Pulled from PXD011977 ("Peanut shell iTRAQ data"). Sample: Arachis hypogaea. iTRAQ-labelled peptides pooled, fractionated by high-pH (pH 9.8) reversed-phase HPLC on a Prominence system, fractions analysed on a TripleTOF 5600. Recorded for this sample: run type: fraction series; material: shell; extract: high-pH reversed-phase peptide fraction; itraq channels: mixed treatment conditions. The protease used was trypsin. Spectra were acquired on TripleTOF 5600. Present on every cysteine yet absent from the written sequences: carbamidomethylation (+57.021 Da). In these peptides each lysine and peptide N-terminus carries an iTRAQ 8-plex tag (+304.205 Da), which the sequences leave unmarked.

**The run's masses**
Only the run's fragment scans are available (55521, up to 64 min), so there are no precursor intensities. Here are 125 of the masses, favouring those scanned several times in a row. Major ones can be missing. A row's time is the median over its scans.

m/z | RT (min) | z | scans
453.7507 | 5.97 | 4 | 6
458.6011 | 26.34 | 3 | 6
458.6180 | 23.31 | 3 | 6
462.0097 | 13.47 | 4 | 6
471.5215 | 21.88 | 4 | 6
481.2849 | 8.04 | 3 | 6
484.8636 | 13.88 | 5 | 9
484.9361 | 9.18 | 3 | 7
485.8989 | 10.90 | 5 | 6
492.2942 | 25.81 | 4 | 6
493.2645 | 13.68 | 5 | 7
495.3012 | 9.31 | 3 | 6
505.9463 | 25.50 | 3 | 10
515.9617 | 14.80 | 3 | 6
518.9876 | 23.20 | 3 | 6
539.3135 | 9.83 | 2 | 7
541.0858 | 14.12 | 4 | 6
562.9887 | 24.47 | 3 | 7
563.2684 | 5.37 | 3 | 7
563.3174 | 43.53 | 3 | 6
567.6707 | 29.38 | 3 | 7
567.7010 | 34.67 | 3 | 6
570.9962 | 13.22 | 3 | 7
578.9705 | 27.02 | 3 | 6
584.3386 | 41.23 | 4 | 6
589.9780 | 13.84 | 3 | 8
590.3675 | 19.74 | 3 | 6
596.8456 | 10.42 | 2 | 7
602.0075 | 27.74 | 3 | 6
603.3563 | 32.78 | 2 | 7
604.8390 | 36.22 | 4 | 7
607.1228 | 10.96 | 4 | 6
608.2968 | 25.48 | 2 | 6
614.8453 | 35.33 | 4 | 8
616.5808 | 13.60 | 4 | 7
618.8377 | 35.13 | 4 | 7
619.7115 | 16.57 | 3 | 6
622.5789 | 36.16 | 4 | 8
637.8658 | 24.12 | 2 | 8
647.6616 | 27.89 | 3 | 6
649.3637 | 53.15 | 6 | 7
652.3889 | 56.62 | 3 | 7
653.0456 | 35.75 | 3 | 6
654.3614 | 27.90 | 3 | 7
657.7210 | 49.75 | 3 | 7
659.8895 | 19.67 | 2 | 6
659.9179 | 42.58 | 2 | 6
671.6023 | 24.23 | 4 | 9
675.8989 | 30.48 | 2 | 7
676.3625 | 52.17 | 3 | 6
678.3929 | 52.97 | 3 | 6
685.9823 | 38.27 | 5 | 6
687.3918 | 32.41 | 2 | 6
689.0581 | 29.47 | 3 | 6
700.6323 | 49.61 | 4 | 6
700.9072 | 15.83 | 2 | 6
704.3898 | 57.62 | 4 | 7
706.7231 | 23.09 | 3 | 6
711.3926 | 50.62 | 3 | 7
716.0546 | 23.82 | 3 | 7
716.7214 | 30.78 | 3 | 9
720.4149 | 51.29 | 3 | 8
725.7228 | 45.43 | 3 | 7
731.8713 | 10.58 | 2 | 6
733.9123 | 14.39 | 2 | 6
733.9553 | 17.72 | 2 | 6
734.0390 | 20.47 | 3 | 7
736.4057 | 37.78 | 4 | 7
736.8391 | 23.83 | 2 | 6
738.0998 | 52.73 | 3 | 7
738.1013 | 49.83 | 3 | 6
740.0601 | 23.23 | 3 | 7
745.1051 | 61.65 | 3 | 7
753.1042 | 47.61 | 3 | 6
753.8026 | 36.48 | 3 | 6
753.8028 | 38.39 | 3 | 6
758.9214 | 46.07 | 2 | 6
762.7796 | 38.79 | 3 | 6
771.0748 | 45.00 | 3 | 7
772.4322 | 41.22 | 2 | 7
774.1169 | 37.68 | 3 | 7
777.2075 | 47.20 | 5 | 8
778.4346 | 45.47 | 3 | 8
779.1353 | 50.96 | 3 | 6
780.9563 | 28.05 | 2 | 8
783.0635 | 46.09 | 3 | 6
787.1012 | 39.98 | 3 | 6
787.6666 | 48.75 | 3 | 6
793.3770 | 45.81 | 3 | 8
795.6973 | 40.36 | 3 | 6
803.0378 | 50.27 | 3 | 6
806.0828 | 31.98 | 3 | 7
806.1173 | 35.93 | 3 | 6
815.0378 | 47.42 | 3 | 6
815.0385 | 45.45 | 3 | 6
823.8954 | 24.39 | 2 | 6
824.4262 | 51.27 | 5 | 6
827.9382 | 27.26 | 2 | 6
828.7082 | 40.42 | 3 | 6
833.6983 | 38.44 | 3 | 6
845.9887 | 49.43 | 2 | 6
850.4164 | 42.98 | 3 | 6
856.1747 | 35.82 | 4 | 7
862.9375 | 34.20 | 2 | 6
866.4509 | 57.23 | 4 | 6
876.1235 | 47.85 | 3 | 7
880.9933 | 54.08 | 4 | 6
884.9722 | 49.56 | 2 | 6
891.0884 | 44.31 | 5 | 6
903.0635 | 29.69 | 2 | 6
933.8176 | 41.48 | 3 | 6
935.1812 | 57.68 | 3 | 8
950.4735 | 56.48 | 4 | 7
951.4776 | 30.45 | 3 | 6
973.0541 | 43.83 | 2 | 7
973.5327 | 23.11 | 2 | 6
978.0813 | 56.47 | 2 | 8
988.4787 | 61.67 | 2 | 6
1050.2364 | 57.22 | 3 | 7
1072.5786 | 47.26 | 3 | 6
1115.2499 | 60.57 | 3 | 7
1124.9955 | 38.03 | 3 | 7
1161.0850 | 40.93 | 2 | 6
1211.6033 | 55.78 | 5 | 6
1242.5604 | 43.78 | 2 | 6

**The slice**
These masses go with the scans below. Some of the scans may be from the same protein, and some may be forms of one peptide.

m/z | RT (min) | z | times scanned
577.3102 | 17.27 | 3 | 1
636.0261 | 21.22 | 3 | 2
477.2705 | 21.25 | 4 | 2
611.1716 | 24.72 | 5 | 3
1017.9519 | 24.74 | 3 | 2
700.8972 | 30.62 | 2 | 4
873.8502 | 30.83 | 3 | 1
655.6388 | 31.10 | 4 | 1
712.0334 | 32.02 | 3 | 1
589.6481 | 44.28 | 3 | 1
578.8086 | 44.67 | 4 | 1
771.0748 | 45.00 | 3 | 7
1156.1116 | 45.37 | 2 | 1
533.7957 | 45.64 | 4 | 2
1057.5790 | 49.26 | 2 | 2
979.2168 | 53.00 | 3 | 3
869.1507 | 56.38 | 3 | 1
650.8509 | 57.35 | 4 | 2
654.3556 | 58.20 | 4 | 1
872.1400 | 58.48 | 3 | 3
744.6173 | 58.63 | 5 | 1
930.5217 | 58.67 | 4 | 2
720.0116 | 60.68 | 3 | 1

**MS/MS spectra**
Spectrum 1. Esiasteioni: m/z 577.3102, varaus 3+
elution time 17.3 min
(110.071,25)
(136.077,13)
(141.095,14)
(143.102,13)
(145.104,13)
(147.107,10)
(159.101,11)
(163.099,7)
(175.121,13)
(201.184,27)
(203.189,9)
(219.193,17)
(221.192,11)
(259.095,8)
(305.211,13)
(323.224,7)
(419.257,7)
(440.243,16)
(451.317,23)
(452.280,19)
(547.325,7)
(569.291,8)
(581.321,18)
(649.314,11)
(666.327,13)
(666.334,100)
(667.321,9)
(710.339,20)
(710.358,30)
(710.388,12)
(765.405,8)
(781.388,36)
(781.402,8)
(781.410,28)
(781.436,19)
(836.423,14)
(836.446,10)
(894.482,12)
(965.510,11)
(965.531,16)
ID: FEEAIAVPEHQR
Probability: 99%
Other candidates: n/a
From: Serine/threonine-protein phosphatase 5 (Ahy_B07g088588, A0A444YEY2)
Marked peaks:
(110.071,25) <Imm-H>
(136.077,13) <unknown>
(141.095,14) <unknown>
(143.102,13) <unknown>
(145.104,13) <unknown>
(147.107,10) <unknown>
(159.101,11) <unknown>
(163.099,7) <unknown>
(175.121,13) <y1>
(201.184,27) <unknown>
(203.189,9) <unknown>
(219.193,17) <unknown>
(221.192,11) <unknown>
(259.095,8) <EE internal>
(305.211,13) <whole tag>
(323.224,7) <unknown>
(419.257,7) <unknown>
(440.243,16) <y3>
(451.317,23) <unknown>
(452.280,19) <b1>
(547.325,7) <unknown>
(569.291,8) <unknown>
(581.321,18) <b2>
(649.314,11) <y5-NH3>
(666.327,13) <unknown>
(666.334,100) <y5>
(667.321,9) <unknown>
(710.339,20) <unknown>
(710.358,30) <b3>
(710.388,12) <unknown>
(765.405,8) <y6>
(781.388,36) <unknown>
(781.402,8) <b4>
(781.410,28) <unknown>
(781.436,19) <unknown>
(836.423,14) <unknown>
(836.446,10) <y7>
(894.482,12) <b5>
(965.510,11) <unknown>
(965.531,16) <b6>

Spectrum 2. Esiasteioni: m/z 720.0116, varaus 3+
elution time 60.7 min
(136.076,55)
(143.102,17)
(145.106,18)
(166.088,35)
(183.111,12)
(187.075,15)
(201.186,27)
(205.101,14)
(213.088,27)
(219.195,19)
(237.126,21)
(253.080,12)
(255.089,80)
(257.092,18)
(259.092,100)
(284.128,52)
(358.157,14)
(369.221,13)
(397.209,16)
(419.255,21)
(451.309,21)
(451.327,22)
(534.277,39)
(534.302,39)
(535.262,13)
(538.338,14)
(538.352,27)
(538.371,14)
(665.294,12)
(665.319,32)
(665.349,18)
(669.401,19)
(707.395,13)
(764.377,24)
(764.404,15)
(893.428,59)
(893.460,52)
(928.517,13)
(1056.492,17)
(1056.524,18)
ID: NDMVEYFGEQLSGFAF
Probability: 99%
Other candidates: n/a
From: 5-methyltetrahydropteroyltriglutamate--homocysteine S-methyltransferase (Ahy_B06g084100, A0A444YR86)
Marked peaks:
(136.076,55) <Imm-Y>
(143.102,17) <unknown>
(145.106,18) <unknown>
(166.088,35) <y1>
(183.111,12) <unknown>
(187.075,15) <unknown>
(201.186,27) <unknown>
(205.101,14) <unknown>
(213.088,27) <unknown>
(219.195,19) <unknown>
(237.126,21) <y2>
(253.080,12) <unknown>
(255.089,80) <unknown>
(257.092,18) <unknown>
(259.092,100) <unknown>
(284.128,52) <unknown>
(358.157,14) <unknown>
(369.221,13) <unknown>
(397.209,16) <unknown>
(419.255,21) <b1>
(451.309,21) <unknown>
(451.327,22) <unknown>
(534.277,39) <b2>
(534.302,39) <unknown>
(535.262,13) <unknown>
(538.338,14) <unknown>
(538.352,27) <unknown>
(538.371,14) <unknown>
(665.294,12) <unknown>
(665.319,32) <b3>
(665.349,18) <unknown>
(669.401,19) <unknown>
(707.395,13) <unknown>
(764.377,24) <unknown>
(764.404,15) <b4>
(893.428,59) <b5>
(893.460,52) <unknown>
(928.517,13) <unknown>
(1056.492,17) <b6>
(1056.524,18) <unknown>

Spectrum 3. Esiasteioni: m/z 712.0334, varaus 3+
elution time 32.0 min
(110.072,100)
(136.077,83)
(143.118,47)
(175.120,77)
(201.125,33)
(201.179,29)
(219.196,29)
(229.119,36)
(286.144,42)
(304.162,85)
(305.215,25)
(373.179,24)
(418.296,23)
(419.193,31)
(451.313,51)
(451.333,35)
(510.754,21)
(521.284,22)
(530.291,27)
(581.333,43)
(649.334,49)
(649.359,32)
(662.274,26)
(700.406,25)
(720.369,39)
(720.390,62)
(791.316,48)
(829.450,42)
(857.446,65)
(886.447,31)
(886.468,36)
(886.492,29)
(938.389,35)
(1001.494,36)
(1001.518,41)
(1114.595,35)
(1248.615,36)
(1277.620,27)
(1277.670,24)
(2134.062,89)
ID: SEQAHYLDWAVHAFR
Probability: 99%
Other candidates: n/a
From: 5-methyltetrahydropteroyltriglutamate--homocysteine S-methyltransferase (Ahy_B06g084100, A0A444YR86)
Marked peaks:
(110.072,100) <Imm-H>
(136.077,83) <Imm-Y>
(143.118,47) <unknown>
(175.120,77) <y1>
(201.125,33) <LD-CO internal>
(201.179,29) <unknown>
(219.196,29) <unknown>
(229.119,36) <LD internal>
(286.144,42) <unknown>
(304.162,85) <unknown>
(305.215,25) <whole tag>
(373.179,24) <unknown>
(418.296,23) <unknown>
(419.193,31) <unknown>
(451.313,51) <unknown>
(451.333,35) <unknown>
(510.754,21) <b6++>
(521.284,22) <b2>
(530.291,27) <y4>
(581.333,43) <unknown>
(649.334,49) <b3>
(649.359,32) <unknown>
(662.274,26) <unknown>
(700.406,25) <unknown>
(720.369,39) <unknown>
(720.390,62) <b4>
(791.316,48) <unknown>
(829.450,42) <a5>
(857.446,65) <b5>
(886.447,31) <unknown>
(886.468,36) <y7>
(886.492,29) <unknown>
(938.389,35) <unknown>
(1001.494,36) <y8>
(1001.518,41) <unknown>
(1114.595,35) <y9>
(1248.615,36) <b8>
(1277.620,27) <y10>
(1277.670,24) <unknown>
(2134.062,89) <parent>

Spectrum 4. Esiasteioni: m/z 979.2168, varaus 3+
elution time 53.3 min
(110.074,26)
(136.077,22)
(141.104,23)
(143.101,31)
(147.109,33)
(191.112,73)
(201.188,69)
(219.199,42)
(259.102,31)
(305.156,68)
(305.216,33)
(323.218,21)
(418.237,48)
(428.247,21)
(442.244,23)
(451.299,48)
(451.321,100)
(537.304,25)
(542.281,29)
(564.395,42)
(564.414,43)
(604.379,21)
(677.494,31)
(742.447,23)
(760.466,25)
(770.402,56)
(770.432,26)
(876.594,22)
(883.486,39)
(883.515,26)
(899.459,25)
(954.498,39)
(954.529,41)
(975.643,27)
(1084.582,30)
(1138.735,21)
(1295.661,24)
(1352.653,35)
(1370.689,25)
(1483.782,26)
ID: SYSQLAEETGLTNVYVAQLLK
Probability: 99%
Other candidates: n/a
From: Cyanate hydratase (CYN, A0A445C853)
Marked peaks:
(110.074,26) <unknown>
(136.077,22) <Imm-Y>
(141.104,23) <unknown>
(143.101,31) <unknown>
(147.109,33) <unknown>
(191.112,73) <unknown>
(201.188,69) <unknown>
(219.199,42) <unknown>
(259.102,31) <unknown>
(305.156,68) <unknown>
(305.216,33) <whole tag>
(323.218,21) <unknown>
(418.237,48) <unknown>
(428.247,21) <unknown>
(442.244,23) <unknown>
(451.299,48) <unknown>
(451.321,100) <y1>
(537.304,25) <b2-H2O>
(542.281,29) <unknown>
(564.395,42) <y2>
(564.414,43) <unknown>
(604.379,21) <unknown>
(677.494,31) <y3>
(742.447,23) <unknown>
(760.466,25) <unknown>
(770.402,56) <b4>
(770.432,26) <unknown>
(876.594,22) <y5>
(883.486,39) <b5>
(883.515,26) <unknown>
(899.459,25) <unknown>
(954.498,39) <unknown>
(954.529,41) <b6>
(975.643,27) <y6>
(1084.582,30) <unknown>
(1138.735,21) <y7>
(1295.661,24) <b9-H2O>
(1352.653,35) <b10-H2O>
(1370.689,25) <b10>
(1483.782,26) <b11>

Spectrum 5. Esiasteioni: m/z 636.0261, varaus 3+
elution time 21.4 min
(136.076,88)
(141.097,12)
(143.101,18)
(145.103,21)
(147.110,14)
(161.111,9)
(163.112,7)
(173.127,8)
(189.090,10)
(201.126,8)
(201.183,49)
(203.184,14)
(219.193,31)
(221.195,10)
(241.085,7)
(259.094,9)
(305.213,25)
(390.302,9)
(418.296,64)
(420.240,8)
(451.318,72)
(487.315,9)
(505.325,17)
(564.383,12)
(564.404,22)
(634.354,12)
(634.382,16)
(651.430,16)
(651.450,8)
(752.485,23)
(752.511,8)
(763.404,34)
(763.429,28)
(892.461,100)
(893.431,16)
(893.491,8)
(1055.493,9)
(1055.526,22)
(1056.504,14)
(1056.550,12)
ID: ISEEEYVTSIK
Probability: 99%
Other candidates: n/a
From: 5-methyltetrahydropteroyltriglutamate--homocysteine S-methyltransferase (Ahy_B06g084100, A0A444YR86)
Marked peaks:
(136.076,88) <Imm-Y>
(141.097,12) <unknown>
(143.101,18) <unknown>
(145.103,21) <unknown>
(147.110,14) <unknown>
(161.111,9) <unknown>
(163.112,7) <unknown>
(173.127,8) <unknown>
(189.090,10) <unknown>
(201.126,8) <unknown>
(201.183,49) <unknown>
(203.184,14) <unknown>
(219.193,31) <unknown>
(221.195,10) <unknown>
(241.085,7) <unknown>
(259.094,9) <EE internal>
(305.213,25) <whole tag>
(390.302,9) <a1>
(418.296,64) <b1>
(420.240,8) <unknown>
(451.318,72) <y1>
(487.315,9) <b2-H2O>
(505.325,17) <b2>
(564.383,12) <unknown>
(564.404,22) <y2>
(634.354,12) <unknown>
(634.382,16) <b3>
(651.430,16) <y3>
(651.450,8) <unknown>
(752.485,23) <y4>
(752.511,8) <unknown>
(763.404,34) <b4>
(763.429,28) <unknown>
(892.461,100) <b5>
(893.431,16) <unknown>
(893.491,8) <unknown>
(1055.493,9) <unknown>
(1055.526,22) <b6>
(1056.504,14) <unknown>
(1056.550,12) <unknown>

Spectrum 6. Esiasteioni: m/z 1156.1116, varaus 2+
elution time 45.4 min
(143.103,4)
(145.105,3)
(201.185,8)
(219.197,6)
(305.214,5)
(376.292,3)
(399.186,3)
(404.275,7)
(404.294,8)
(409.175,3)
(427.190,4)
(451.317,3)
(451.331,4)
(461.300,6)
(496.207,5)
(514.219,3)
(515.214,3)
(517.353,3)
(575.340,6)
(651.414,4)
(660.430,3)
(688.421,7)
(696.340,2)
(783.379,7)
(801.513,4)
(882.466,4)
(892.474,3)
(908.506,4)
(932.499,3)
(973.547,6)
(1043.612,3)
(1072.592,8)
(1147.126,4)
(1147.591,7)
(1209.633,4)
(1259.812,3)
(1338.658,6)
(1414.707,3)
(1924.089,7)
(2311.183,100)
ID: VGNILGDENVNVSFMSVGR
Probability: 99%
Other candidates: n/a
From: D-3-phosphoglycerate dehydrogenase (Ahy_B04g068939, A0A444ZB77)
Marked peaks:
(143.103,4) <unknown>
(145.105,3) <unknown>
(201.185,8) <unknown>
(219.197,6) <unknown>
(305.214,5) <unknown>
(376.292,3) <a1>
(399.186,3) <unknown>
(404.275,7) <b1>
(404.294,8) <unknown>
(409.175,3) <unknown>
(427.190,4) <unknown>
(451.317,3) <unknown>
(451.331,4) <unknown>
(461.300,6) <b2>
(496.207,5) <unknown>
(514.219,3) <unknown>
(515.214,3) <unknown>
(517.353,3) <unknown>
(575.340,6) <b3>
(651.414,4) <unknown>
(660.430,3) <a4>
(688.421,7) <b4>
(696.340,2) <y6>
(783.379,7) <y7>
(801.513,4) <b5>
(882.466,4) <y8>
(892.474,3) <unknown>
(908.506,4) <unknown>
(932.499,3) <unknown>
(973.547,6) <b7>
(1043.612,3) <unknown>
(1072.592,8) <unknown>
(1147.126,4) <unknown>
(1147.591,7) <parent-NH3++>
(1209.633,4) <unknown>
(1259.812,3) <unknown>
(1338.658,6) <y12>
(1414.707,3) <unknown>
(1924.089,7) <unknown>
(2311.183,100) <parent>

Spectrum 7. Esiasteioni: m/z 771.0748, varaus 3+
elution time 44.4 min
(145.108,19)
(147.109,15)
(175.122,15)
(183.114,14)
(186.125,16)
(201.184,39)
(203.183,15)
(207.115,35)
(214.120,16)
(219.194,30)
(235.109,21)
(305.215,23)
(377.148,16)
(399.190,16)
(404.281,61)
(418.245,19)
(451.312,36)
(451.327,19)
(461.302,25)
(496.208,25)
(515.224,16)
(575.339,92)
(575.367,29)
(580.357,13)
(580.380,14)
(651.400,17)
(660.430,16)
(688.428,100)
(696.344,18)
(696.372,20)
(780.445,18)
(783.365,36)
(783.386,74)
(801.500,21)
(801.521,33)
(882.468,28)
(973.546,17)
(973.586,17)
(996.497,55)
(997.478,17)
The same neutral mass as scan 6, in a different charge state. Recurring here: scan 6's b1, b2, b3, b4, b5, b7, y6 and y7.
ID: VGNILGDENVNVSFMSVGR
Probability: 99%
Other candidates: n/a
From: D-3-phosphoglycerate dehydrogenase (Ahy_B04g068939, A0A444ZB77)
Marked peaks:
(145.108,19) <unknown>
(147.109,15) <unknown>
(175.122,15) <unknown>
(183.114,14) <unknown>
(186.125,16) <NV-CO internal>
(201.184,39) <unknown>
(203.183,15) <unknown>
(207.115,35) <SF-CO internal>
(214.120,16) <NV internal>
(219.194,30) <unknown>
(235.109,21) <SF internal>
(305.215,23) <whole tag>
(377.148,16) <unknown>
(399.190,16) <unknown>
(404.281,61) <b1>
(418.245,19) <y4>
(451.312,36) <unknown>
(451.327,19) <unknown>
(461.302,25) <b2>
(496.208,25) <unknown>
(515.224,16) <unknown>
(575.339,92) <b3>
(575.367,29) <unknown>
(580.357,13) <unknown>
(580.380,14) <unknown>
(651.400,17) <unknown>
(660.430,16) <a4>
(688.428,100) <b4>
(696.344,18) <y6>
(696.372,20) <unknown>
(780.445,18) <unknown>
(783.365,36) <unknown>
(783.386,74) <y7>
(801.500,21) <unknown>
(801.521,33) <b5>
(882.468,28) <unknown>
(973.546,17) <b7>
(973.586,17) <unknown>
(996.497,55) <y9>
(997.478,17) <unknown>

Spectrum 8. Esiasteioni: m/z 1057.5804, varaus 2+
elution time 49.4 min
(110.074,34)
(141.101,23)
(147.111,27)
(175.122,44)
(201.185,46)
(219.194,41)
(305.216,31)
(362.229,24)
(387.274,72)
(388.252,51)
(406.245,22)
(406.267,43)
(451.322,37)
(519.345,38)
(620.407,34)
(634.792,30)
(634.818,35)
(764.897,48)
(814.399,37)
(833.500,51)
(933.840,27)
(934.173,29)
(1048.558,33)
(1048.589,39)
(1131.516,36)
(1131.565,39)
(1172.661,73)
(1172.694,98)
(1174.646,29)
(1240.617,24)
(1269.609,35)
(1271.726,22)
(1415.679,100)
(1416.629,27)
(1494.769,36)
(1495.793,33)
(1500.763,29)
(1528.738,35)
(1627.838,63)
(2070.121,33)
ID: TLTSLN(-17.03)GVTAYGFDLVR
Probability: 35%
Other candidates: anything else, probability 65%
From: 5-methyltetrahydropteroyltriglutamate--homocysteine S-methyltransferase (Ahy_B06g084100, A0A444YR86), if the peptide is right
Marked peaks:
(110.074,34) <unknown>
(141.101,23) <unknown>
(147.111,27) <unknown>
(175.122,44) <y1>
(201.185,46) <unknown>
(219.194,41) <unknown>
(305.216,31) <whole tag>
(362.229,24) <unknown>
(387.274,72) <y3>
(388.252,51) <unknown>
(406.245,22) <unknown>
(406.267,43) <b1>
(451.322,37) <unknown>
(519.345,38) <b2>
(620.407,34) <b3>
(634.792,30) <unknown>
(634.818,35) <unknown>
(764.897,48) <unknown>
(814.399,37) <unknown>
(833.500,51) <unknown>
(933.840,27) <unknown>
(934.173,29) <unknown>
(1048.558,33) <parent-H2O++>
(1048.589,39) <unknown>
(1131.516,36) <unknown>
(1131.565,39) <unknown>
(1172.661,73) <unknown>
(1172.694,98) <unknown>
(1174.646,29) <b9>
(1240.617,24) <unknown>
(1269.609,35) <unknown>
(1271.726,22) <unknown>
(1415.679,100) <unknown>
(1416.629,27) <unknown>
(1494.769,36) <y14>
(1495.793,33) <unknown>
(1500.763,29) <unknown>
(1528.738,35) <unknown>
(1627.838,63) <unknown>
(2070.121,33) <unknown>

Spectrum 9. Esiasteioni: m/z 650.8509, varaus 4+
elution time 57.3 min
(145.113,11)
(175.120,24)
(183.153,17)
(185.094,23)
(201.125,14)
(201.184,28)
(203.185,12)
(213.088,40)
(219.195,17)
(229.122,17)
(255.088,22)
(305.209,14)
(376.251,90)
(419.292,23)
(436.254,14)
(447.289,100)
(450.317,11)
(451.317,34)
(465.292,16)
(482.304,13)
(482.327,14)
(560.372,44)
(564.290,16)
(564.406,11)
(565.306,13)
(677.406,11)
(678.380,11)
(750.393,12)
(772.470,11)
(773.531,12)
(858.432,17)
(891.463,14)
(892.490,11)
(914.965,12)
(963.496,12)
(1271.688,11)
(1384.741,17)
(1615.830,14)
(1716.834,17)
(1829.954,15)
ID: AALPDLTDDLLEEMMRPPLR
Probability: 90%
Other candidates: n/a
From: Cyanate hydratase (CYN, A0A445C853)
Marked peaks:
(145.113,11) <unknown>
(175.120,24) <y1>
(183.153,17) <unknown>
(185.094,23) <PD-CO internal>
(201.125,14) <unknown>
(201.184,28) <unknown>
(203.185,12) <unknown>
(213.088,40) <PD internal>
(219.195,17) <unknown>
(229.122,17) <unknown>
(255.088,22) <unknown>
(305.209,14) <unknown>
(376.251,90) <b1>
(419.292,23) <a2>
(436.254,14) <unknown>
(447.289,100) <b2>
(450.317,11) <unknown>
(451.317,34) <unknown>
(465.292,16) <unknown>
(482.304,13) <y4>
(482.327,14) <unknown>
(560.372,44) <b3>
(564.290,16) <unknown>
(564.406,11) <unknown>
(565.306,13) <unknown>
(677.406,11) <unknown>
(678.380,11) <unknown>
(750.393,12) <y12++>
(772.470,11) <unknown>
(773.531,12) <unknown>
(858.432,17) <y14++>
(891.463,14) <unknown>
(892.490,11) <unknown>
(914.965,12) <y15++>
(963.496,12) <unknown>
(1271.688,11) <unknown>
(1384.741,17) <y11>
(1615.830,14) <unknown>
(1716.834,17) <unknown>
(1829.954,15) <unknown>

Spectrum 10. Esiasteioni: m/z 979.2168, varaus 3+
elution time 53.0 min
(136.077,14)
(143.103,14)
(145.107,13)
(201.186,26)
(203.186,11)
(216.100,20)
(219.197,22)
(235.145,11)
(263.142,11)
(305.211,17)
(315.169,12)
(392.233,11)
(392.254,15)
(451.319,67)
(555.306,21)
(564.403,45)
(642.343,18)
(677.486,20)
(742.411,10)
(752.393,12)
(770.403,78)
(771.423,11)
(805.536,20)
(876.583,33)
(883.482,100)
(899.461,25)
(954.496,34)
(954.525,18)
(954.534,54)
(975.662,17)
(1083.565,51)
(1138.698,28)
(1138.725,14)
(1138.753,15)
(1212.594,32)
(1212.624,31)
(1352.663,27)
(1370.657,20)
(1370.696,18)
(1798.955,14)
The same precursor as scan 4 and at about the same time. The peaks in common include scan 4's b5, b6, y1, y2, y3, y5, y6 and y7.
ID: SYSQLAEETGLTNVYVAQLLK
Probability: 99%
Other candidates: n/a
From: Cyanate hydratase (CYN, A0A445C853)
Marked peaks:
(136.077,14) <Imm-Y>
(143.103,14) <unknown>
(145.107,13) <unknown>
(201.186,26) <unknown>
(203.186,11) <unknown>
(216.100,20) <SQ internal>
(219.197,22) <unknown>
(235.145,11) <unknown>
(263.142,11) <unknown>
(305.211,17) <whole tag>
(315.169,12) <unknown>
(392.233,11) <unknown>
(392.254,15) <unknown>
(451.319,67) <y1>
(555.306,21) <b2>
(564.403,45) <y2>
(642.343,18) <b3>
(677.486,20) <y3>
(742.411,10) <unknown>
(752.393,12) <b4-H2O>
(770.403,78) <b4>
(771.423,11) <unknown>
(805.536,20) <y4>
(876.583,33) <y5>
(883.482,100) <b5>
(899.461,25) <unknown>
(954.496,34) <unknown>
(954.525,18) <b6>
(954.534,54) <unknown>
(975.662,17) <y6>
(1083.565,51) <b7>
(1138.698,28) <unknown>
(1138.725,14) <y7>
(1138.753,15) <unknown>
(1212.594,32) <b8>
(1212.624,31) <unknown>
(1352.663,27) <b10-H2O>
(1370.657,20) <b10>
(1370.696,18) <unknown>
(1798.955,14) <unknown>

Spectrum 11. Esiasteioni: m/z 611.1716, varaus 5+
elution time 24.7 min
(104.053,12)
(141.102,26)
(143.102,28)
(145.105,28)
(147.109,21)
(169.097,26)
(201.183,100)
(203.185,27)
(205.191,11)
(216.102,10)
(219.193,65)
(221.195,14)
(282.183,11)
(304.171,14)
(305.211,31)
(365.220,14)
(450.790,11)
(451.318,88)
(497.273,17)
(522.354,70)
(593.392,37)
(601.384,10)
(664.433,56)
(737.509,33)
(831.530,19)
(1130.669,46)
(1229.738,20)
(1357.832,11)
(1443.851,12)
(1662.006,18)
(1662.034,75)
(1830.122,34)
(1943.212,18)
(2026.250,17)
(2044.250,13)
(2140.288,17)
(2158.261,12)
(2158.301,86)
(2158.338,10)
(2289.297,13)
ID: KYTEVKPALTNMVAAAK
Probability: 99%
Other candidates: n/a
From: 5-methyltetrahydropteroyltriglutamate--homocysteine S-methyltransferase (Ahy_B06g084100, A0A444YR86)
Marked peaks:
(104.053,12) <Imm-M>
(141.102,26) <PA-CO internal>
(143.102,28) <unknown>
(145.105,28) <unknown>
(147.109,21) <unknown>
(169.097,26) <PA internal>
(201.183,100) <unknown>
(203.185,27) <unknown>
(205.191,11) <unknown>
(216.102,10) <unknown>
(219.193,65) <unknown>
(221.195,14) <unknown>
(282.183,11) <PAL internal>
(304.171,14) <unknown>
(305.211,31) <whole tag>
(365.220,14) <unknown>
(450.790,11) <b2++>
(451.318,88) <y1>
(497.273,17) <PALTN internal>
(522.354,70) <y2>
(593.392,37) <y3>
(601.384,10) <unknown>
(664.433,56) <y4>
(737.509,33) <b1>
(831.530,19) <b6++>
(1130.669,46) <b4>
(1229.738,20) <b5>
(1357.832,11) <unknown>
(1443.851,12) <unknown>
(1662.006,18) <unknown>
(1662.034,75) <b6>
(1830.122,34) <b8>
(1943.212,18) <b9>
(2026.250,17) <b10-H2O>
(2044.250,13) <b10>
(2140.288,17) <b11-H2O>
(2158.261,12) <unknown>
(2158.301,86) <b11>
(2158.338,10) <unknown>
(2289.297,13) <unknown>

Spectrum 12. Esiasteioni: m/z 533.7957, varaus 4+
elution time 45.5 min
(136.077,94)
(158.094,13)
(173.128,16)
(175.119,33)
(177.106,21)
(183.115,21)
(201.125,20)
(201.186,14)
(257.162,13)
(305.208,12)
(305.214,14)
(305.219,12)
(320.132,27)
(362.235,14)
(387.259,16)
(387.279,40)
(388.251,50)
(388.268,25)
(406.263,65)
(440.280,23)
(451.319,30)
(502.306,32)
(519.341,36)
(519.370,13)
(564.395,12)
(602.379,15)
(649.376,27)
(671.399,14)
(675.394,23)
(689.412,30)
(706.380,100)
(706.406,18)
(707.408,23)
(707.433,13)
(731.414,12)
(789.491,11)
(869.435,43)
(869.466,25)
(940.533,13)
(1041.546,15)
ID: TLTSLN(+0.98)GVTAYGFDLVR
Probability: 85%
Other candidates: anything else, probability 15%
From: 5-methyltetrahydropteroyltriglutamate--homocysteine S-methyltransferase (Ahy_B06g084100, A0A444YR86)
Marked peaks:
(136.077,94) <Imm-Y>
(158.094,13) <y1-NH3>
(173.128,16) <SL-CO internal>
(175.119,33) <y1>
(177.106,21) <unknown>
(183.115,21) <SL-H2O internal>
(201.125,20) <SL internal>
(201.186,14) <unknown>
(257.162,13) <y2-NH3>
(305.208,12) <unknown>
(305.214,14) <whole tag>
(305.219,12) <unknown>
(320.132,27) <unknown>
(362.235,14) <unknown>
(387.259,16) <unknown>
(387.279,40) <y3>
(388.251,50) <unknown>
(388.268,25) <unknown>
(406.263,65) <b1>
(440.280,23) <unknown>
(451.319,30) <unknown>
(502.306,32) <y4>
(519.341,36) <b2>
(519.370,13) <unknown>
(564.395,12) <unknown>
(602.379,15) <b3-H2O>
(649.376,27) <y5>
(671.399,14) <unknown>
(675.394,23) <unknown>
(689.412,30) <b4-H2O>
(706.380,100) <y6>
(706.406,18) <unknown>
(707.408,23) <unknown>
(707.433,13) <b4>
(731.414,12) <unknown>
(789.491,11) <unknown>
(869.435,43) <unknown>
(869.466,25) <y7>
(940.533,13) <unknown>
(1041.546,15) <y9>

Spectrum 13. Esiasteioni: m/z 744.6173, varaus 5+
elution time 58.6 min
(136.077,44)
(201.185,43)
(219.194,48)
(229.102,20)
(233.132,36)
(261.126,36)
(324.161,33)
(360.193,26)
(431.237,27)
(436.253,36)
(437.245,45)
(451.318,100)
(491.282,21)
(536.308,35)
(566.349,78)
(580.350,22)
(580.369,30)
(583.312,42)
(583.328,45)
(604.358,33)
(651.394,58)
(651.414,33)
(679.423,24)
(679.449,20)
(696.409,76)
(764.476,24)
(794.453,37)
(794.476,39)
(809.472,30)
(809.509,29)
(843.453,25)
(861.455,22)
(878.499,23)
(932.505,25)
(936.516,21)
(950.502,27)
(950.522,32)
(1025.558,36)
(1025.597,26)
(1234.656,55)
ID: GELSSTAVNAPMVPPEIVSELAPYVVLAEK
Probability: 90%
Other candidates: n/a
From: D-3-phosphoglycerate dehydrogenase (Ahy_B04g068939, A0A444ZB77)
Marked peaks:
(136.077,44) <Imm-Y>
(201.185,43) <unknown>
(219.194,48) <unknown>
(229.102,20) <unknown>
(233.132,36) <unknown>
(261.126,36) <unknown>
(324.161,33) <unknown>
(360.193,26) <PYV internal>
(431.237,27) <unknown>
(436.253,36) <unknown>
(437.245,45) <unknown>
(451.318,100) <y1>
(491.282,21) <b2>
(536.308,35) <PPEIV internal>
(566.349,78) <unknown>
(580.350,22) <unknown>
(580.369,30) <y2>
(583.312,42) <unknown>
(583.328,45) <unknown>
(604.358,33) <b3>
(651.394,58) <y3>
(651.414,33) <unknown>
(679.423,24) <unknown>
(679.449,20) <unknown>
(696.409,76) <unknown>
(764.476,24) <y4>
(794.453,37) <unknown>
(794.476,39) <unknown>
(809.472,30) <unknown>
(809.509,29) <unknown>
(843.453,25) <unknown>
(861.455,22) <b6-H2O>
(878.499,23) <unknown>
(932.505,25) <b7-H2O>
(936.516,21) <unknown>
(950.502,27) <b7>
(950.522,32) <unknown>
(1025.558,36) <unknown>
(1025.597,26) <unknown>
(1234.656,55) <b10>

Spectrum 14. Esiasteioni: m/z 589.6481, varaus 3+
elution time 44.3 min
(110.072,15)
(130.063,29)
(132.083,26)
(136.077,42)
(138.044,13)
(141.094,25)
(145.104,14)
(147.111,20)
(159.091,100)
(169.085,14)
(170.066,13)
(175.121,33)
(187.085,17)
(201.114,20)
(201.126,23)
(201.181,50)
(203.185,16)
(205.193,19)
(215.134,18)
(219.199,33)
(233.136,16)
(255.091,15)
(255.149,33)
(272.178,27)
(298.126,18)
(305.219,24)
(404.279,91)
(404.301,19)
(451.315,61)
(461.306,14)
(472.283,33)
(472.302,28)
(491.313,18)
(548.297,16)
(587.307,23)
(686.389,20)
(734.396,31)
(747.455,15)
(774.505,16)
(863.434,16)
ID: VWWQEFDVTPR
Probability: 99%
Other candidates: n/a
From: B-like cyclin (Ahy_A04g020309, A0A445DHE7)
Marked peaks:
(110.072,15) <unknown>
(130.063,29) <unknown>
(132.083,26) <unknown>
(136.077,42) <unknown>
(138.044,13) <unknown>
(141.094,25) <unknown>
(145.104,14) <unknown>
(147.111,20) <unknown>
(159.091,100) <Imm-W>
(169.085,14) <unknown>
(170.066,13) <unknown>
(175.121,33) <y1>
(187.085,17) <unknown>
(201.114,20) <unknown>
(201.126,23) <unknown>
(201.181,50) <unknown>
(203.185,16) <unknown>
(205.193,19) <unknown>
(215.134,18) <unknown>
(219.199,33) <unknown>
(233.136,16) <unknown>
(255.091,15) <unknown>
(255.149,33) <y2-NH3>
(272.178,27) <unknown>
(298.126,18) <unknown>
(305.219,24) <unknown>
(404.279,91) <b1>
(404.301,19) <unknown>
(451.315,61) <unknown>
(461.306,14) <unknown>
(472.283,33) <y4>
(472.302,28) <unknown>
(491.313,18) <unknown>
(548.297,16) <unknown>
(587.307,23) <y5>
(686.389,20) <unknown>
(734.396,31) <y6>
(747.455,15) <unknown>
(774.505,16) <unknown>
(863.434,16) <y7>

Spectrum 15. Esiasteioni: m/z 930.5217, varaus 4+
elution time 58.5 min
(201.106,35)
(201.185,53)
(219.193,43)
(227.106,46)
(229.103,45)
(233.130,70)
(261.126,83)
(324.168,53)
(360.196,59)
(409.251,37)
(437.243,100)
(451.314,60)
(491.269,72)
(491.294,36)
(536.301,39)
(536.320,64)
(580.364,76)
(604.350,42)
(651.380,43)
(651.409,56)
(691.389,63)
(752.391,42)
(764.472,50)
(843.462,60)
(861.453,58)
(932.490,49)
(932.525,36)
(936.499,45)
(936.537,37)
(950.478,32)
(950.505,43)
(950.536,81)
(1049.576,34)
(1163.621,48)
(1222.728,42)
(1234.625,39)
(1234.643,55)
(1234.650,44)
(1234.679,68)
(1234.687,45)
Same neutral mass as scan 13, in a different charge state and at about the same time. The peaks in common include scan 13's b2, b3, b7, b10, y1, y2, y3 and y4.
ID: GELSSTAVNAPMVPPEIVSELAPYVVLAEK
Probability: 90%
Other candidates: n/a
From: D-3-phosphoglycerate dehydrogenase (Ahy_B04g068939, A0A444ZB77)
Marked peaks:
(201.106,35) <unknown>
(201.185,53) <unknown>
(219.193,43) <unknown>
(227.106,46) <unknown>
(229.103,45) <unknown>
(233.130,70) <unknown>
(261.126,83) <unknown>
(324.168,53) <unknown>
(360.196,59) <unknown>
(409.251,37) <unknown>
(437.243,100) <unknown>
(451.314,60) <y1>
(491.269,72) <b2>
(491.294,36) <unknown>
(536.301,39) <PPEIV internal>
(536.320,64) <unknown>
(580.364,76) <y2>
(604.350,42) <b3>
(651.380,43) <unknown>
(651.409,56) <y3>
(691.389,63) <b4>
(752.391,42) <unknown>
(764.472,50) <y4>
(843.462,60) <unknown>
(861.453,58) <b6-H2O>
(932.490,49) <b7-H2O>
(932.525,36) <unknown>
(936.499,45) <unknown>
(936.537,37) <unknown>
(950.478,32) <unknown>
(950.505,43) <b7>
(950.536,81) <unknown>
(1049.576,34) <b8>
(1163.621,48) <b9>
(1222.728,42) <y8>
(1234.625,39) <unknown>
(1234.643,55) <unknown>
(1234.650,44) <b10>
(1234.679,68) <unknown>
(1234.687,45) <y20-NH3++>

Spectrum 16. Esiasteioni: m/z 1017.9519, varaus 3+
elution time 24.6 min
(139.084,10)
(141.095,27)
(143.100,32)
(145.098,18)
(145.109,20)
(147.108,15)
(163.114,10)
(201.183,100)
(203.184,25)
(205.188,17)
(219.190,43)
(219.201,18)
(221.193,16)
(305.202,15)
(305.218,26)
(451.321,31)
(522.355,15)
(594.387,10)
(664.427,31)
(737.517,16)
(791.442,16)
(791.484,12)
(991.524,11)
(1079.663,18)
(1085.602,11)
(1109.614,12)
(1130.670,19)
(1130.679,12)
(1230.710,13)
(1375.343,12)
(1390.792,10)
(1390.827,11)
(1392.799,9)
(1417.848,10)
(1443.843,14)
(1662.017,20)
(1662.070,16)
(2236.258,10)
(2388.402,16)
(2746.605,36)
The same neutral mass as scan 11, at another charge and at about the same time. Shared peaks include that scan's b1, b4, b6, y1, y2 and y4.
ID: KYTEVKPALTNMVAAAK
Probability: 99%
Other candidates: n/a
From: 5-methyltetrahydropteroyltriglutamate--homocysteine S-methyltransferase (Ahy_B06g084100, A0A444YR86)
Marked peaks:
(139.084,10) <unknown>
(141.095,27) <unknown>
(143.100,32) <unknown>
(145.098,18) <unknown>
(145.109,20) <unknown>
(147.108,15) <unknown>
(163.114,10) <unknown>
(201.183,100) <unknown>
(203.184,25) <unknown>
(205.188,17) <unknown>
(219.190,43) <unknown>
(219.201,18) <unknown>
(221.193,16) <unknown>
(305.202,15) <unknown>
(305.218,26) <unknown>
(451.321,31) <y1>
(522.355,15) <y2>
(594.387,10) <unknown>
(664.427,31) <y4>
(737.517,16) <b1>
(791.442,16) <unknown>
(791.484,12) <unknown>
(991.524,11) <unknown>
(1079.663,18) <b11++>
(1085.602,11) <unknown>
(1109.614,12) <y8>
(1130.670,19) <b4>
(1130.679,12) <unknown>
(1230.710,13) <unknown>
(1375.343,12) <unknown>
(1390.792,10) <y11>
(1390.827,11) <unknown>
(1392.799,9) <unknown>
(1417.848,10) <unknown>
(1443.843,14) <unknown>
(1662.017,20) <b6>
(1662.070,16) <unknown>
(2236.258,10) <unknown>
(2388.402,16) <b13>
(2746.605,36) <unknown>

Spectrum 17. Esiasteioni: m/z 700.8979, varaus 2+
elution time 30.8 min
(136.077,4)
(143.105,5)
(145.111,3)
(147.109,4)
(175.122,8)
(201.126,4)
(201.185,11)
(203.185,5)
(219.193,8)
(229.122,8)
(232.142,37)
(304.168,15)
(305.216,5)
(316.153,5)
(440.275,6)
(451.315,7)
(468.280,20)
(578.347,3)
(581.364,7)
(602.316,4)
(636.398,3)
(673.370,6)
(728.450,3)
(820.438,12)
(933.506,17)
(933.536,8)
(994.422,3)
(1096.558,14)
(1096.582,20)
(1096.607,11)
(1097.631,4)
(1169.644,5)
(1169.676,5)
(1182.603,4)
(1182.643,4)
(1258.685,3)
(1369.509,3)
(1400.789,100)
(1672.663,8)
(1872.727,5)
ID: YLFAGVVDGR
Probability: 99%
Other candidates: n/a
From: 5-methyltetrahydropteroyltriglutamate--homocysteine S-methyltransferase (Ahy_B06g084100, A0A444YR86)
Marked peaks:
(136.077,4) <Imm-Y>
(143.105,5) <unknown>
(145.111,3) <unknown>
(147.109,4) <unknown>
(175.122,8) <y1>
(201.126,4) <unknown>
(201.185,11) <unknown>
(203.185,5) <unknown>
(219.193,8) <unknown>
(229.122,8) <unknown>
(232.142,37) <y2>
(304.168,15) <unknown>
(305.216,5) <whole tag>
(316.153,5) <unknown>
(440.275,6) <a1>
(451.315,7) <unknown>
(468.280,20) <b1>
(578.347,3) <unknown>
(581.364,7) <b2>
(602.316,4) <y6>
(636.398,3) <unknown>
(673.370,6) <y7>
(728.450,3) <unknown>
(820.438,12) <y8>
(933.506,17) <y9>
(933.536,8) <unknown>
(994.422,3) <unknown>
(1096.558,14) <unknown>
(1096.582,20) <unknown>
(1096.607,11) <unknown>
(1097.631,4) <unknown>
(1169.644,5) <b8>
(1169.676,5) <unknown>
(1182.603,4) <unknown>
(1182.643,4) <unknown>
(1258.685,3) <unknown>
(1369.509,3) <unknown>
(1400.789,100) <parent>
(1672.663,8) <unknown>
(1872.727,5) <unknown>

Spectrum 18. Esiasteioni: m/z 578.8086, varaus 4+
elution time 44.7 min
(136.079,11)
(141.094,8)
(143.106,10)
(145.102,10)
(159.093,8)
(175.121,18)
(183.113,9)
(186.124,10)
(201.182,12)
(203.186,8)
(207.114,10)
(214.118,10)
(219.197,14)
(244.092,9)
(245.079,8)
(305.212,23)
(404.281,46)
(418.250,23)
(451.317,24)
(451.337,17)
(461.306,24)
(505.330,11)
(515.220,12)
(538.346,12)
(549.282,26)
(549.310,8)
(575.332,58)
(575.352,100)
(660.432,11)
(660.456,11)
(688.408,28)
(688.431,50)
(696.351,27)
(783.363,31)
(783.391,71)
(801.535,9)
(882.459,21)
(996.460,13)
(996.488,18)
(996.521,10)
ID: VGNILGDENVNVSFMSVGR isolated at M+1
Probability: 95%
Other candidates: n/a
From: D-3-phosphoglycerate dehydrogenase (Ahy_B04g068939, A0A444ZB77)
Marked peaks:
(136.079,11) <unknown>
(141.094,8) <unknown>
(143.106,10) <unknown>
(145.102,10) <unknown>
(159.093,8) <unknown>
(175.121,18) <y1>
(183.113,9) <unknown>
(186.124,10) <NV-CO internal>
(201.182,12) <unknown>
(203.186,8) <unknown>
(207.114,10) <unknown>
(214.118,10) <NV internal>
(219.197,14) <unknown>
(244.092,9) <EN internal>
(245.079,8) <DE internal>
(305.212,23) <whole tag>
(404.281,46) <b1>
(418.250,23) <y4>
(451.317,24) <unknown>
(451.337,17) <unknown>
(461.306,24) <b2>
(505.330,11) <unknown>
(515.220,12) <unknown>
(538.346,12) <unknown>
(549.282,26) <y5>
(549.310,8) <unknown>
(575.332,58) <unknown>
(575.352,100) <b3>
(660.432,11) <unknown>
(660.456,11) <unknown>
(688.408,28) <unknown>
(688.431,50) <b4>
(696.351,27) <y6>
(783.363,31) <unknown>
(783.391,71) <y7>
(801.535,9) <unknown>
(882.459,21) <y8>
(996.460,13) <unknown>
(996.488,18) <y9>
(996.521,10) <unknown>

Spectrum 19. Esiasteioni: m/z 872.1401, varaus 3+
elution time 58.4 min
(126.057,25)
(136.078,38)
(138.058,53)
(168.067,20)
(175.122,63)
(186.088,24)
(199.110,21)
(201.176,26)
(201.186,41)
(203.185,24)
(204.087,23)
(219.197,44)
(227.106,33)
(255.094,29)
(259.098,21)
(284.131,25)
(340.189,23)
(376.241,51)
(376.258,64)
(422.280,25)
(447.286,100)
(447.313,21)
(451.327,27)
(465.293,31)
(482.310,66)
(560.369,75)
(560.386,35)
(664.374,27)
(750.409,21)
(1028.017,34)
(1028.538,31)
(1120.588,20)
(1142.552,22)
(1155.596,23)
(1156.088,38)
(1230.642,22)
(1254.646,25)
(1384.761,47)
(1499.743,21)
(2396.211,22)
ID: AALPELTDDLLEEMMRPPLR
Probability: 90%
Other candidates: n/a
From: a variant or close relative of Cyanate hydratase (CYN, A0A445C853)
Marked peaks:
(126.057,25) <unknown>
(136.078,38) <unknown>
(138.058,53) <unknown>
(168.067,20) <unknown>
(175.122,63) <y1>
(186.088,24) <unknown>
(199.110,21) <unknown>
(201.176,26) <unknown>
(201.186,41) <unknown>
(203.185,24) <unknown>
(204.087,23) <unknown>
(219.197,44) <unknown>
(227.106,33) <unknown>
(255.094,29) <unknown>
(259.098,21) <unknown>
(284.131,25) <unknown>
(340.189,23) <LPE internal>
(376.241,51) <unknown>
(376.258,64) <unknown>
(422.280,25) <unknown>
(447.286,100) <b2>
(447.313,21) <unknown>
(451.327,27) <unknown>
(465.293,31) <unknown>
(482.310,66) <y4>
(560.369,75) <b3>
(560.386,35) <unknown>
(664.374,27) <unknown>
(750.409,21) <unknown>
(1028.017,34) <y17++>
(1028.538,31) <unknown>
(1120.588,20) <unknown>
(1142.552,22) <unknown>
(1155.596,23) <b18-NH3++>
(1156.088,38) <b18-NH3++ isotope>
(1230.642,22) <b9>
(1254.646,25) <y10-NH3>
(1384.761,47) <y11>
(1499.743,21) <y12>
(2396.211,22) <unknown>

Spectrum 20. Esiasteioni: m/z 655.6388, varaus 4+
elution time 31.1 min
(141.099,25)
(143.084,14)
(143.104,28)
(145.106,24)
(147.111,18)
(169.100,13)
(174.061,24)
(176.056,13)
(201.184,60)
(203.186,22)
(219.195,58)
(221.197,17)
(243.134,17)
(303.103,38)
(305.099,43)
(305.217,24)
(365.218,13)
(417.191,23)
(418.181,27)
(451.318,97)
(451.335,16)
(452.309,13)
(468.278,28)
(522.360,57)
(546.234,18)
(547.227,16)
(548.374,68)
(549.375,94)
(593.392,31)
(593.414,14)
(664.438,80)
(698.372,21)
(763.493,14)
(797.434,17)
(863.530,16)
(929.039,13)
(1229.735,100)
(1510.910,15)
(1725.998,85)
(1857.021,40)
Relative to scan 11, the neutral mass is about 432.30 Da lighter. Shared peaks include scan 11's y1, y2, y3 and y4. Shifted by that mass: that scan's b4 to 698.37 (b3 here), b5 to 797.43 (b4 here), b6 to 1229.74 (b5 here), b9 to 1510.91 (b8 here), b11 to 1726.00 (b10 here).
ID: YTEVKPALTNMVAAAK
Probability: 99%
Other candidates: n/a
From: 5-methyltetrahydropteroyltriglutamate--homocysteine S-methyltransferase (Ahy_B06g084100, A0A444YR86)
Marked peaks:
(141.099,25) <unknown>
(143.084,14) <unknown>
(143.104,28) <unknown>
(145.106,24) <unknown>
(147.111,18) <unknown>
(169.100,13) <unknown>
(174.061,24) <unknown>
(176.056,13) <unknown>
(201.184,60) <unknown>
(203.186,22) <unknown>
(219.195,58) <unknown>
(221.197,17) <unknown>
(243.134,17) <unknown>
(303.103,38) <unknown>
(305.099,43) <unknown>
(305.217,24) <unknown>
(365.218,13) <unknown>
(417.191,23) <unknown>
(418.181,27) <unknown>
(451.318,97) <y1>
(451.335,16) <unknown>
(452.309,13) <unknown>
(468.278,28) <b1>
(522.360,57) <y2>
(546.234,18) <unknown>
(547.227,16) <unknown>
(548.374,68) <unknown>
(549.375,94) <unknown>
(593.392,31) <y3>
(593.414,14) <unknown>
(664.438,80) <y4>
(698.372,21) <b3>
(763.493,14) <y5>
(797.434,17) <b4>
(863.530,16) <unknown>
(929.039,13) <b11++>
(1229.735,100) <b5>
(1510.910,15) <b8>
(1725.998,85) <b10>
(1857.021,40) <b11>

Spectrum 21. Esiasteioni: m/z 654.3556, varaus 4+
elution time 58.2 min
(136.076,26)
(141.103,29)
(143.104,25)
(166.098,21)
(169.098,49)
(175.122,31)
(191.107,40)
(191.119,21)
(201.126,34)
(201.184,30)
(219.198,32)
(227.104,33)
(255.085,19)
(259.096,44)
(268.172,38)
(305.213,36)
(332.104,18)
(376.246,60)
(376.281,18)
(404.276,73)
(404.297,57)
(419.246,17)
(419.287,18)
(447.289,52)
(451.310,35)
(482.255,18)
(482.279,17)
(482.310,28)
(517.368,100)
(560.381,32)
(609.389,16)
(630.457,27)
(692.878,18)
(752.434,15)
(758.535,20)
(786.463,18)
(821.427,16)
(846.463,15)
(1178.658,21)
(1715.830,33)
The same neutral mass as scan 19, at another charge and at about the same time. Recurring here: scan 19's b2, b3, y1 and y4.
ID: AALPELTDDLLEEMMRPPLR
Probability: 90%
Other candidates: n/a
From: a variant or close relative of Cyanate hydratase (CYN, A0A445C853)
Marked peaks:
(136.076,26) <unknown>
(141.103,29) <unknown>
(143.104,25) <unknown>
(166.098,21) <unknown>
(169.098,49) <unknown>
(175.122,31) <y1>
(191.107,40) <unknown>
(191.119,21) <unknown>
(201.126,34) <unknown>
(201.184,30) <unknown>
(219.198,32) <unknown>
(227.104,33) <unknown>
(255.085,19) <unknown>
(259.096,44) <unknown>
(268.172,38) <unknown>
(305.213,36) <whole tag>
(332.104,18) <unknown>
(376.246,60) <b1>
(376.281,18) <unknown>
(404.276,73) <unknown>
(404.297,57) <unknown>
(419.246,17) <unknown>
(419.287,18) <a2>
(447.289,52) <b2>
(451.310,35) <unknown>
(482.255,18) <MRPP internal>
(482.279,17) <unknown>
(482.310,28) <y4>
(517.368,100) <unknown>
(560.381,32) <b3>
(609.389,16) <unknown>
(630.457,27) <unknown>
(692.878,18) <y11++>
(752.434,15) <y6-NH3>
(758.535,20) <unknown>
(786.463,18) <b5>
(821.427,16) <unknown>
(846.463,15) <unknown>
(1178.658,21) <unknown>
(1715.830,33) <y14>

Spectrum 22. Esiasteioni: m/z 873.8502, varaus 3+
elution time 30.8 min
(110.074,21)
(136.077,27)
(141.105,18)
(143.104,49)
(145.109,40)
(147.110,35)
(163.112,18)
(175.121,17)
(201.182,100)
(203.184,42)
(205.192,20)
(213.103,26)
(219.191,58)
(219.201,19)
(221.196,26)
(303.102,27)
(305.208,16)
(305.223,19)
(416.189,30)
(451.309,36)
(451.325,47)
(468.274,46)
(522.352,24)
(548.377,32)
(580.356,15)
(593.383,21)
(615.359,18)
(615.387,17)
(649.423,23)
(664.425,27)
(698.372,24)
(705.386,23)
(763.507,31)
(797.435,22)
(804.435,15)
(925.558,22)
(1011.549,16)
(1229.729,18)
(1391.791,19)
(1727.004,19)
Same neutral mass as scan 20, at another charge and at about the same time. The peaks in common include that scan's b3, b4, b5, y1, y2, y3, y4 and y5.
ID: YTEVKPALTNMVAAAK
Probability: 99%
Other candidates: n/a
From: 5-methyltetrahydropteroyltriglutamate--homocysteine S-methyltransferase (Ahy_B06g084100, A0A444YR86)
Marked peaks:
(110.074,21) <unknown>
(136.077,27) <Imm-Y>
(141.105,18) <unknown>
(143.104,49) <unknown>
(145.109,40) <unknown>
(147.110,35) <unknown>
(163.112,18) <unknown>
(175.121,17) <unknown>
(201.182,100) <unknown>
(203.184,42) <unknown>
(205.192,20) <unknown>
(213.103,26) <unknown>
(219.191,58) <unknown>
(219.201,19) <unknown>
(221.196,26) <unknown>
(303.102,27) <unknown>
(305.208,16) <unknown>
(305.223,19) <unknown>
(416.189,30) <unknown>
(451.309,36) <unknown>
(451.325,47) <y1>
(468.274,46) <b1>
(522.352,24) <y2>
(548.377,32) <unknown>
(580.356,15) <unknown>
(593.383,21) <y3>
(615.359,18) <b5++>
(615.387,17) <unknown>
(649.423,23) <unknown>
(664.425,27) <y4>
(698.372,24) <b3>
(705.386,23) <unknown>
(763.507,31) <y5>
(797.435,22) <b4>
(804.435,15) <unknown>
(925.558,22) <unknown>
(1011.549,16) <unknown>
(1229.729,18) <b5>
(1391.791,19) <unknown>
(1727.004,19) <unknown>

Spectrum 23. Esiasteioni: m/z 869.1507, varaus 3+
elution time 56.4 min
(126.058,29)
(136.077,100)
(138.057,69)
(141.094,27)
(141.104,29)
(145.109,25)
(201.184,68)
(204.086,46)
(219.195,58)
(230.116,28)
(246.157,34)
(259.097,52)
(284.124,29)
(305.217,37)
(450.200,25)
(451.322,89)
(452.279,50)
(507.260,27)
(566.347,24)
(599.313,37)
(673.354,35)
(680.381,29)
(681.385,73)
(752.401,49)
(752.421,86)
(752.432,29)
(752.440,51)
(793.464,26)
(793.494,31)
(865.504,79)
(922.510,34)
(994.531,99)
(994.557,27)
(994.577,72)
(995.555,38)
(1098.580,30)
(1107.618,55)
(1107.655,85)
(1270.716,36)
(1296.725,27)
ID: FTQAIELYTQAIELNDK
Probability: 99%
Other candidates: n/a
From: Serine/threonine-protein phosphatase 5 (Ahy_B07g088588, A0A444YEY2)
Marked peaks:
(126.058,29) <unknown>
(136.077,100) <Imm-Y>
(138.057,69) <unknown>
(141.094,27) <unknown>
(141.104,29) <unknown>
(145.109,25) <unknown>
(201.184,68) <unknown>
(204.086,46) <unknown>
(219.195,58) <unknown>
(230.116,28) <unknown>
(246.157,34) <unknown>
(259.097,52) <unknown>
(284.124,29) <unknown>
(305.217,37) <unknown>
(450.200,25) <unknown>
(451.322,89) <y1>
(452.279,50) <b1>
(507.260,27) <unknown>
(566.347,24) <y2>
(599.313,37) <unknown>
(673.354,35) <unknown>
(680.381,29) <y3>
(681.385,73) <b3>
(752.401,49) <unknown>
(752.421,86) <b4>
(752.432,29) <unknown>
(752.440,51) <unknown>
(793.464,26) <y4>
(793.494,31) <unknown>
(865.504,79) <b5>
(922.510,34) <y5>
(994.531,99) <unknown>
(994.557,27) <b6>
(994.577,72) <unknown>
(995.555,38) <unknown>
(1098.580,30) <unknown>
(1107.618,55) <b7>
(1107.655,85) <unknown>
(1270.716,36) <b8>
(1296.725,27) <unknown>

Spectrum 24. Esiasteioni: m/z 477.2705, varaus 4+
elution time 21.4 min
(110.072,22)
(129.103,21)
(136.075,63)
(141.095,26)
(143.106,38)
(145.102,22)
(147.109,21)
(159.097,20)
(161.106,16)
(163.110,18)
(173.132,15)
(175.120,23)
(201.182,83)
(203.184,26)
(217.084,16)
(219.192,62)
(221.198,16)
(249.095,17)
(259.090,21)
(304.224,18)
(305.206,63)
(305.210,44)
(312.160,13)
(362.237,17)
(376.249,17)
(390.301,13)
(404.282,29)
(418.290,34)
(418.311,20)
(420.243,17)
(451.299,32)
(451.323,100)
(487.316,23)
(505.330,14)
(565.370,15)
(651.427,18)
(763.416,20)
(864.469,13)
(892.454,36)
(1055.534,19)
The same neutral mass as scan 5, at another charge and at about the same time. Recurring here: scan 5's b1, b2, b4, b5, b6, y1 and y3.
ID: ISEEEYVTSIK
Probability: 99%
Other candidates: n/a
From: 5-methyltetrahydropteroyltriglutamate--homocysteine S-methyltransferase (Ahy_B06g084100, A0A444YR86)
Marked peaks:
(110.072,22) <unknown>
(129.103,21) <unknown>
(136.075,63) <Imm-Y>
(141.095,26) <unknown>
(143.106,38) <unknown>
(145.102,22) <unknown>
(147.109,21) <unknown>
(159.097,20) <unknown>
(161.106,16) <unknown>
(163.110,18) <unknown>
(173.132,15) <unknown>
(175.120,23) <unknown>
(201.182,83) <unknown>
(203.184,26) <unknown>
(217.084,16) <unknown>
(219.192,62) <unknown>
(221.198,16) <unknown>
(249.095,17) <unknown>
(259.090,21) <unknown>
(304.224,18) <unknown>
(305.206,63) <unknown>
(305.210,44) <unknown>
(312.160,13) <unknown>
(362.237,17) <unknown>
(376.249,17) <unknown>
(390.301,13) <a1>
(404.282,29) <unknown>
(418.290,34) <b1>
(418.311,20) <unknown>
(420.243,17) <unknown>
(451.299,32) <unknown>
(451.323,100) <y1>
(487.316,23) <b2-H2O>
(505.330,14) <b2>
(565.370,15) <unknown>
(651.427,18) <y3>
(763.416,20) <b4>
(864.469,13) <a5>
(892.454,36) <b5>
(1055.534,19) <b6>

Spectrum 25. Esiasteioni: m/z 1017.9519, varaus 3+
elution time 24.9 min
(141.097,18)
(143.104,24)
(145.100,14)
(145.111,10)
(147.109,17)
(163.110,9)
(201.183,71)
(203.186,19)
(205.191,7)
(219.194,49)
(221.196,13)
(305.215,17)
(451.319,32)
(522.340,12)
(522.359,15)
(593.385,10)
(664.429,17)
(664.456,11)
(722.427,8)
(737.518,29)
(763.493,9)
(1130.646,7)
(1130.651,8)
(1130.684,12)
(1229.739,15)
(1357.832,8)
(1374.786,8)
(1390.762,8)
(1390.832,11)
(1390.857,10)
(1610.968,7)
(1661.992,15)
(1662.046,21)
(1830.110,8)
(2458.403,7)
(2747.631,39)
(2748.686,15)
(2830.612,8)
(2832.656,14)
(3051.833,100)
The same precursor as scan 16 and at about the same time. Recurring here: scan 16's b1, b4, b6, y1, y2 and y4.
ID: KYTEVKPALTNMVAAAK
Probability: 99%
Other candidates: n/a
From: 5-methyltetrahydropteroyltriglutamate--homocysteine S-methyltransferase (Ahy_B06g084100, A0A444YR86)
Marked peaks:
(141.097,18) <unknown>
(143.104,24) <unknown>
(145.100,14) <unknown>
(145.111,10) <unknown>
(147.109,17) <unknown>
(163.110,9) <unknown>
(201.183,71) <unknown>
(203.186,19) <unknown>
(205.191,7) <unknown>
(219.194,49) <unknown>
(221.196,13) <unknown>
(305.215,17) <whole tag>
(451.319,32) <y1>
(522.340,12) <unknown>
(522.359,15) <y2>
(593.385,10) <y3>
(664.429,17) <y4>
(664.456,11) <unknown>
(722.427,8) <unknown>
(737.518,29) <b1>
(763.493,9) <y5>
(1130.646,7) <unknown>
(1130.651,8) <b4>
(1130.684,12) <unknown>
(1229.739,15) <b5>
(1357.832,8) <unknown>
(1374.786,8) <unknown>
(1390.762,8) <unknown>
(1390.832,11) <unknown>
(1390.857,10) <unknown>
(1610.968,7) <unknown>
(1661.992,15) <unknown>
(1662.046,21) <b6>
(1830.110,8) <b8>
(2458.403,7) <unknown>
(2747.631,39) <unknown>
(2748.686,15) <unknown>
(2830.612,8) <unknown>
(2832.656,14) <unknown>
(3051.833,100) <parent>

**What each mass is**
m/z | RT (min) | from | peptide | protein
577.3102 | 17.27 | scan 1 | FEEAIAVPEHQR | Serine/threonine-protein phosphatase 5 (A0A444YEY2)
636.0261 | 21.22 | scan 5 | ISEEEYVTSIK | 5-methyltetrahydropteroyltriglutamate--homocysteine S-methyltransferase (A0A444YR86)
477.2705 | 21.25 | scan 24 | ISEEEYVTSIK | 5-methyltetrahydropteroyltriglutamate--homocysteine S-methyltransferase (A0A444YR86)
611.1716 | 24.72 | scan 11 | KYTEVKPALTNMVAAAK | 5-methyltetrahydropteroyltriglutamate--homocysteine S-methyltransferase (A0A444YR86)
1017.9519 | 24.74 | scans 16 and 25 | KYTEVKPALTNMVAAAK | 5-methyltetrahydropteroyltriglutamate--homocysteine S-methyltransferase (A0A444YR86)
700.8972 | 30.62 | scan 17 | YLFAGVVDGR | 5-methyltetrahydropteroyltriglutamate--homocysteine S-methyltransferase (A0A444YR86)
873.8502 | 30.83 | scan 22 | YTEVKPALTNMVAAAK | 5-methyltetrahydropteroyltriglutamate--homocysteine S-methyltransferase (A0A444YR86)
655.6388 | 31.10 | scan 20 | YTEVKPALTNMVAAAK | 5-methyltetrahydropteroyltriglutamate--homocysteine S-methyltransferase (A0A444YR86)
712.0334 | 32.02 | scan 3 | SEQAHYLDWAVHAFR | 5-methyltetrahydropteroyltriglutamate--homocysteine S-methyltransferase (A0A444YR86)
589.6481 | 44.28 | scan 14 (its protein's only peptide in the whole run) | VWWQEFDVTPR | B-like cyclin (A0A445DHE7) (rests on one peptide)
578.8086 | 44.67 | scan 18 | VGNILGDENVNVSFMSVGR isolated at M+1 | D-3-phosphoglycerate dehydrogenase (A0A444ZB77)
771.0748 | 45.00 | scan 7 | VGNILGDENVNVSFMSVGR | D-3-phosphoglycerate dehydrogenase (A0A444ZB77)
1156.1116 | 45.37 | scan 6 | VGNILGDENVNVSFMSVGR | D-3-phosphoglycerate dehydrogenase (A0A444ZB77)
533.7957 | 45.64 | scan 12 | TLTSLN(+0.98)GVTAYGFDLVR | 5-methyltetrahydropteroyltriglutamate--homocysteine S-methyltransferase (A0A444YR86)
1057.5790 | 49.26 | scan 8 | TLTSLN(-17.03)GVTAYGFDLVR (only a guess) | 5-methyltetrahydropteroyltriglutamate--homocysteine S-methyltransferase (A0A444YR86), if the peptide is right
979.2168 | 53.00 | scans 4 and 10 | SYSQLAEETGLTNVYVAQLLK | CYN
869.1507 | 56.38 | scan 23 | FTQAIELYTQAIELNDK | Serine/threonine-protein phosphatase 5 (A0A444YEY2)
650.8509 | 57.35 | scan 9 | AALPDLTDDLLEEMMRPPLR | CYN
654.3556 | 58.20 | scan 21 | AALPELTDDLLEEMMRPPLR | a variant or close relative of CYN
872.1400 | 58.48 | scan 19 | AALPELTDDLLEEMMRPPLR | a variant or close relative of CYN
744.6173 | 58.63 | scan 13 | GELSSTAVNAPMVPPEIVSELAPYVVLAEK | D-3-phosphoglycerate dehydrogenase (A0A444ZB77)
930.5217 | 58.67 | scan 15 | GELSSTAVNAPMVPPEIVSELAPYVVLAEK | D-3-phosphoglycerate dehydrogenase (A0A444ZB77)
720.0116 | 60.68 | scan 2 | NDMVEYFGEQLSGFAF | 5-methyltetrahydropteroyltriglutamate--homocysteine S-methyltransferase (A0A444YR86)

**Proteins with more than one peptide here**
- Scans 1 and 23: 2 peptides of Serine/threonine-protein phosphatase 5 (Ahy_B07g088588, A0A444YEY2). These scans cover residues 27-43 and 131-142 of its 482 residues.
- Scans 2, 3, 5, 11, 12, 16, 17, 20, 22, 24 and 25: 7 peptides of 5-methyltetrahydropteroyltriglutamate--homocysteine S-methyltransferase (Ahy_B06g084100, A0A444YR86). These scans cover residues 291-307, 324-333, 496-506, 532-547, 656-670 and 777-793 of its 801 residues. Scan 8 may belong here too.
- Scans 4, 9, 10, 19 and 21: 3 peptides of Cyanate hydratase (CYN, A0A445C853) or of its close relatives.
- Scans 6, 7, 13, 15 and 18: 2 peptides of D-3-phosphoglycerate dehydrogenase (Ahy_B04g068939, A0A444ZB77). These scans cover residues 391-420 and 572-590 of its 629 residues.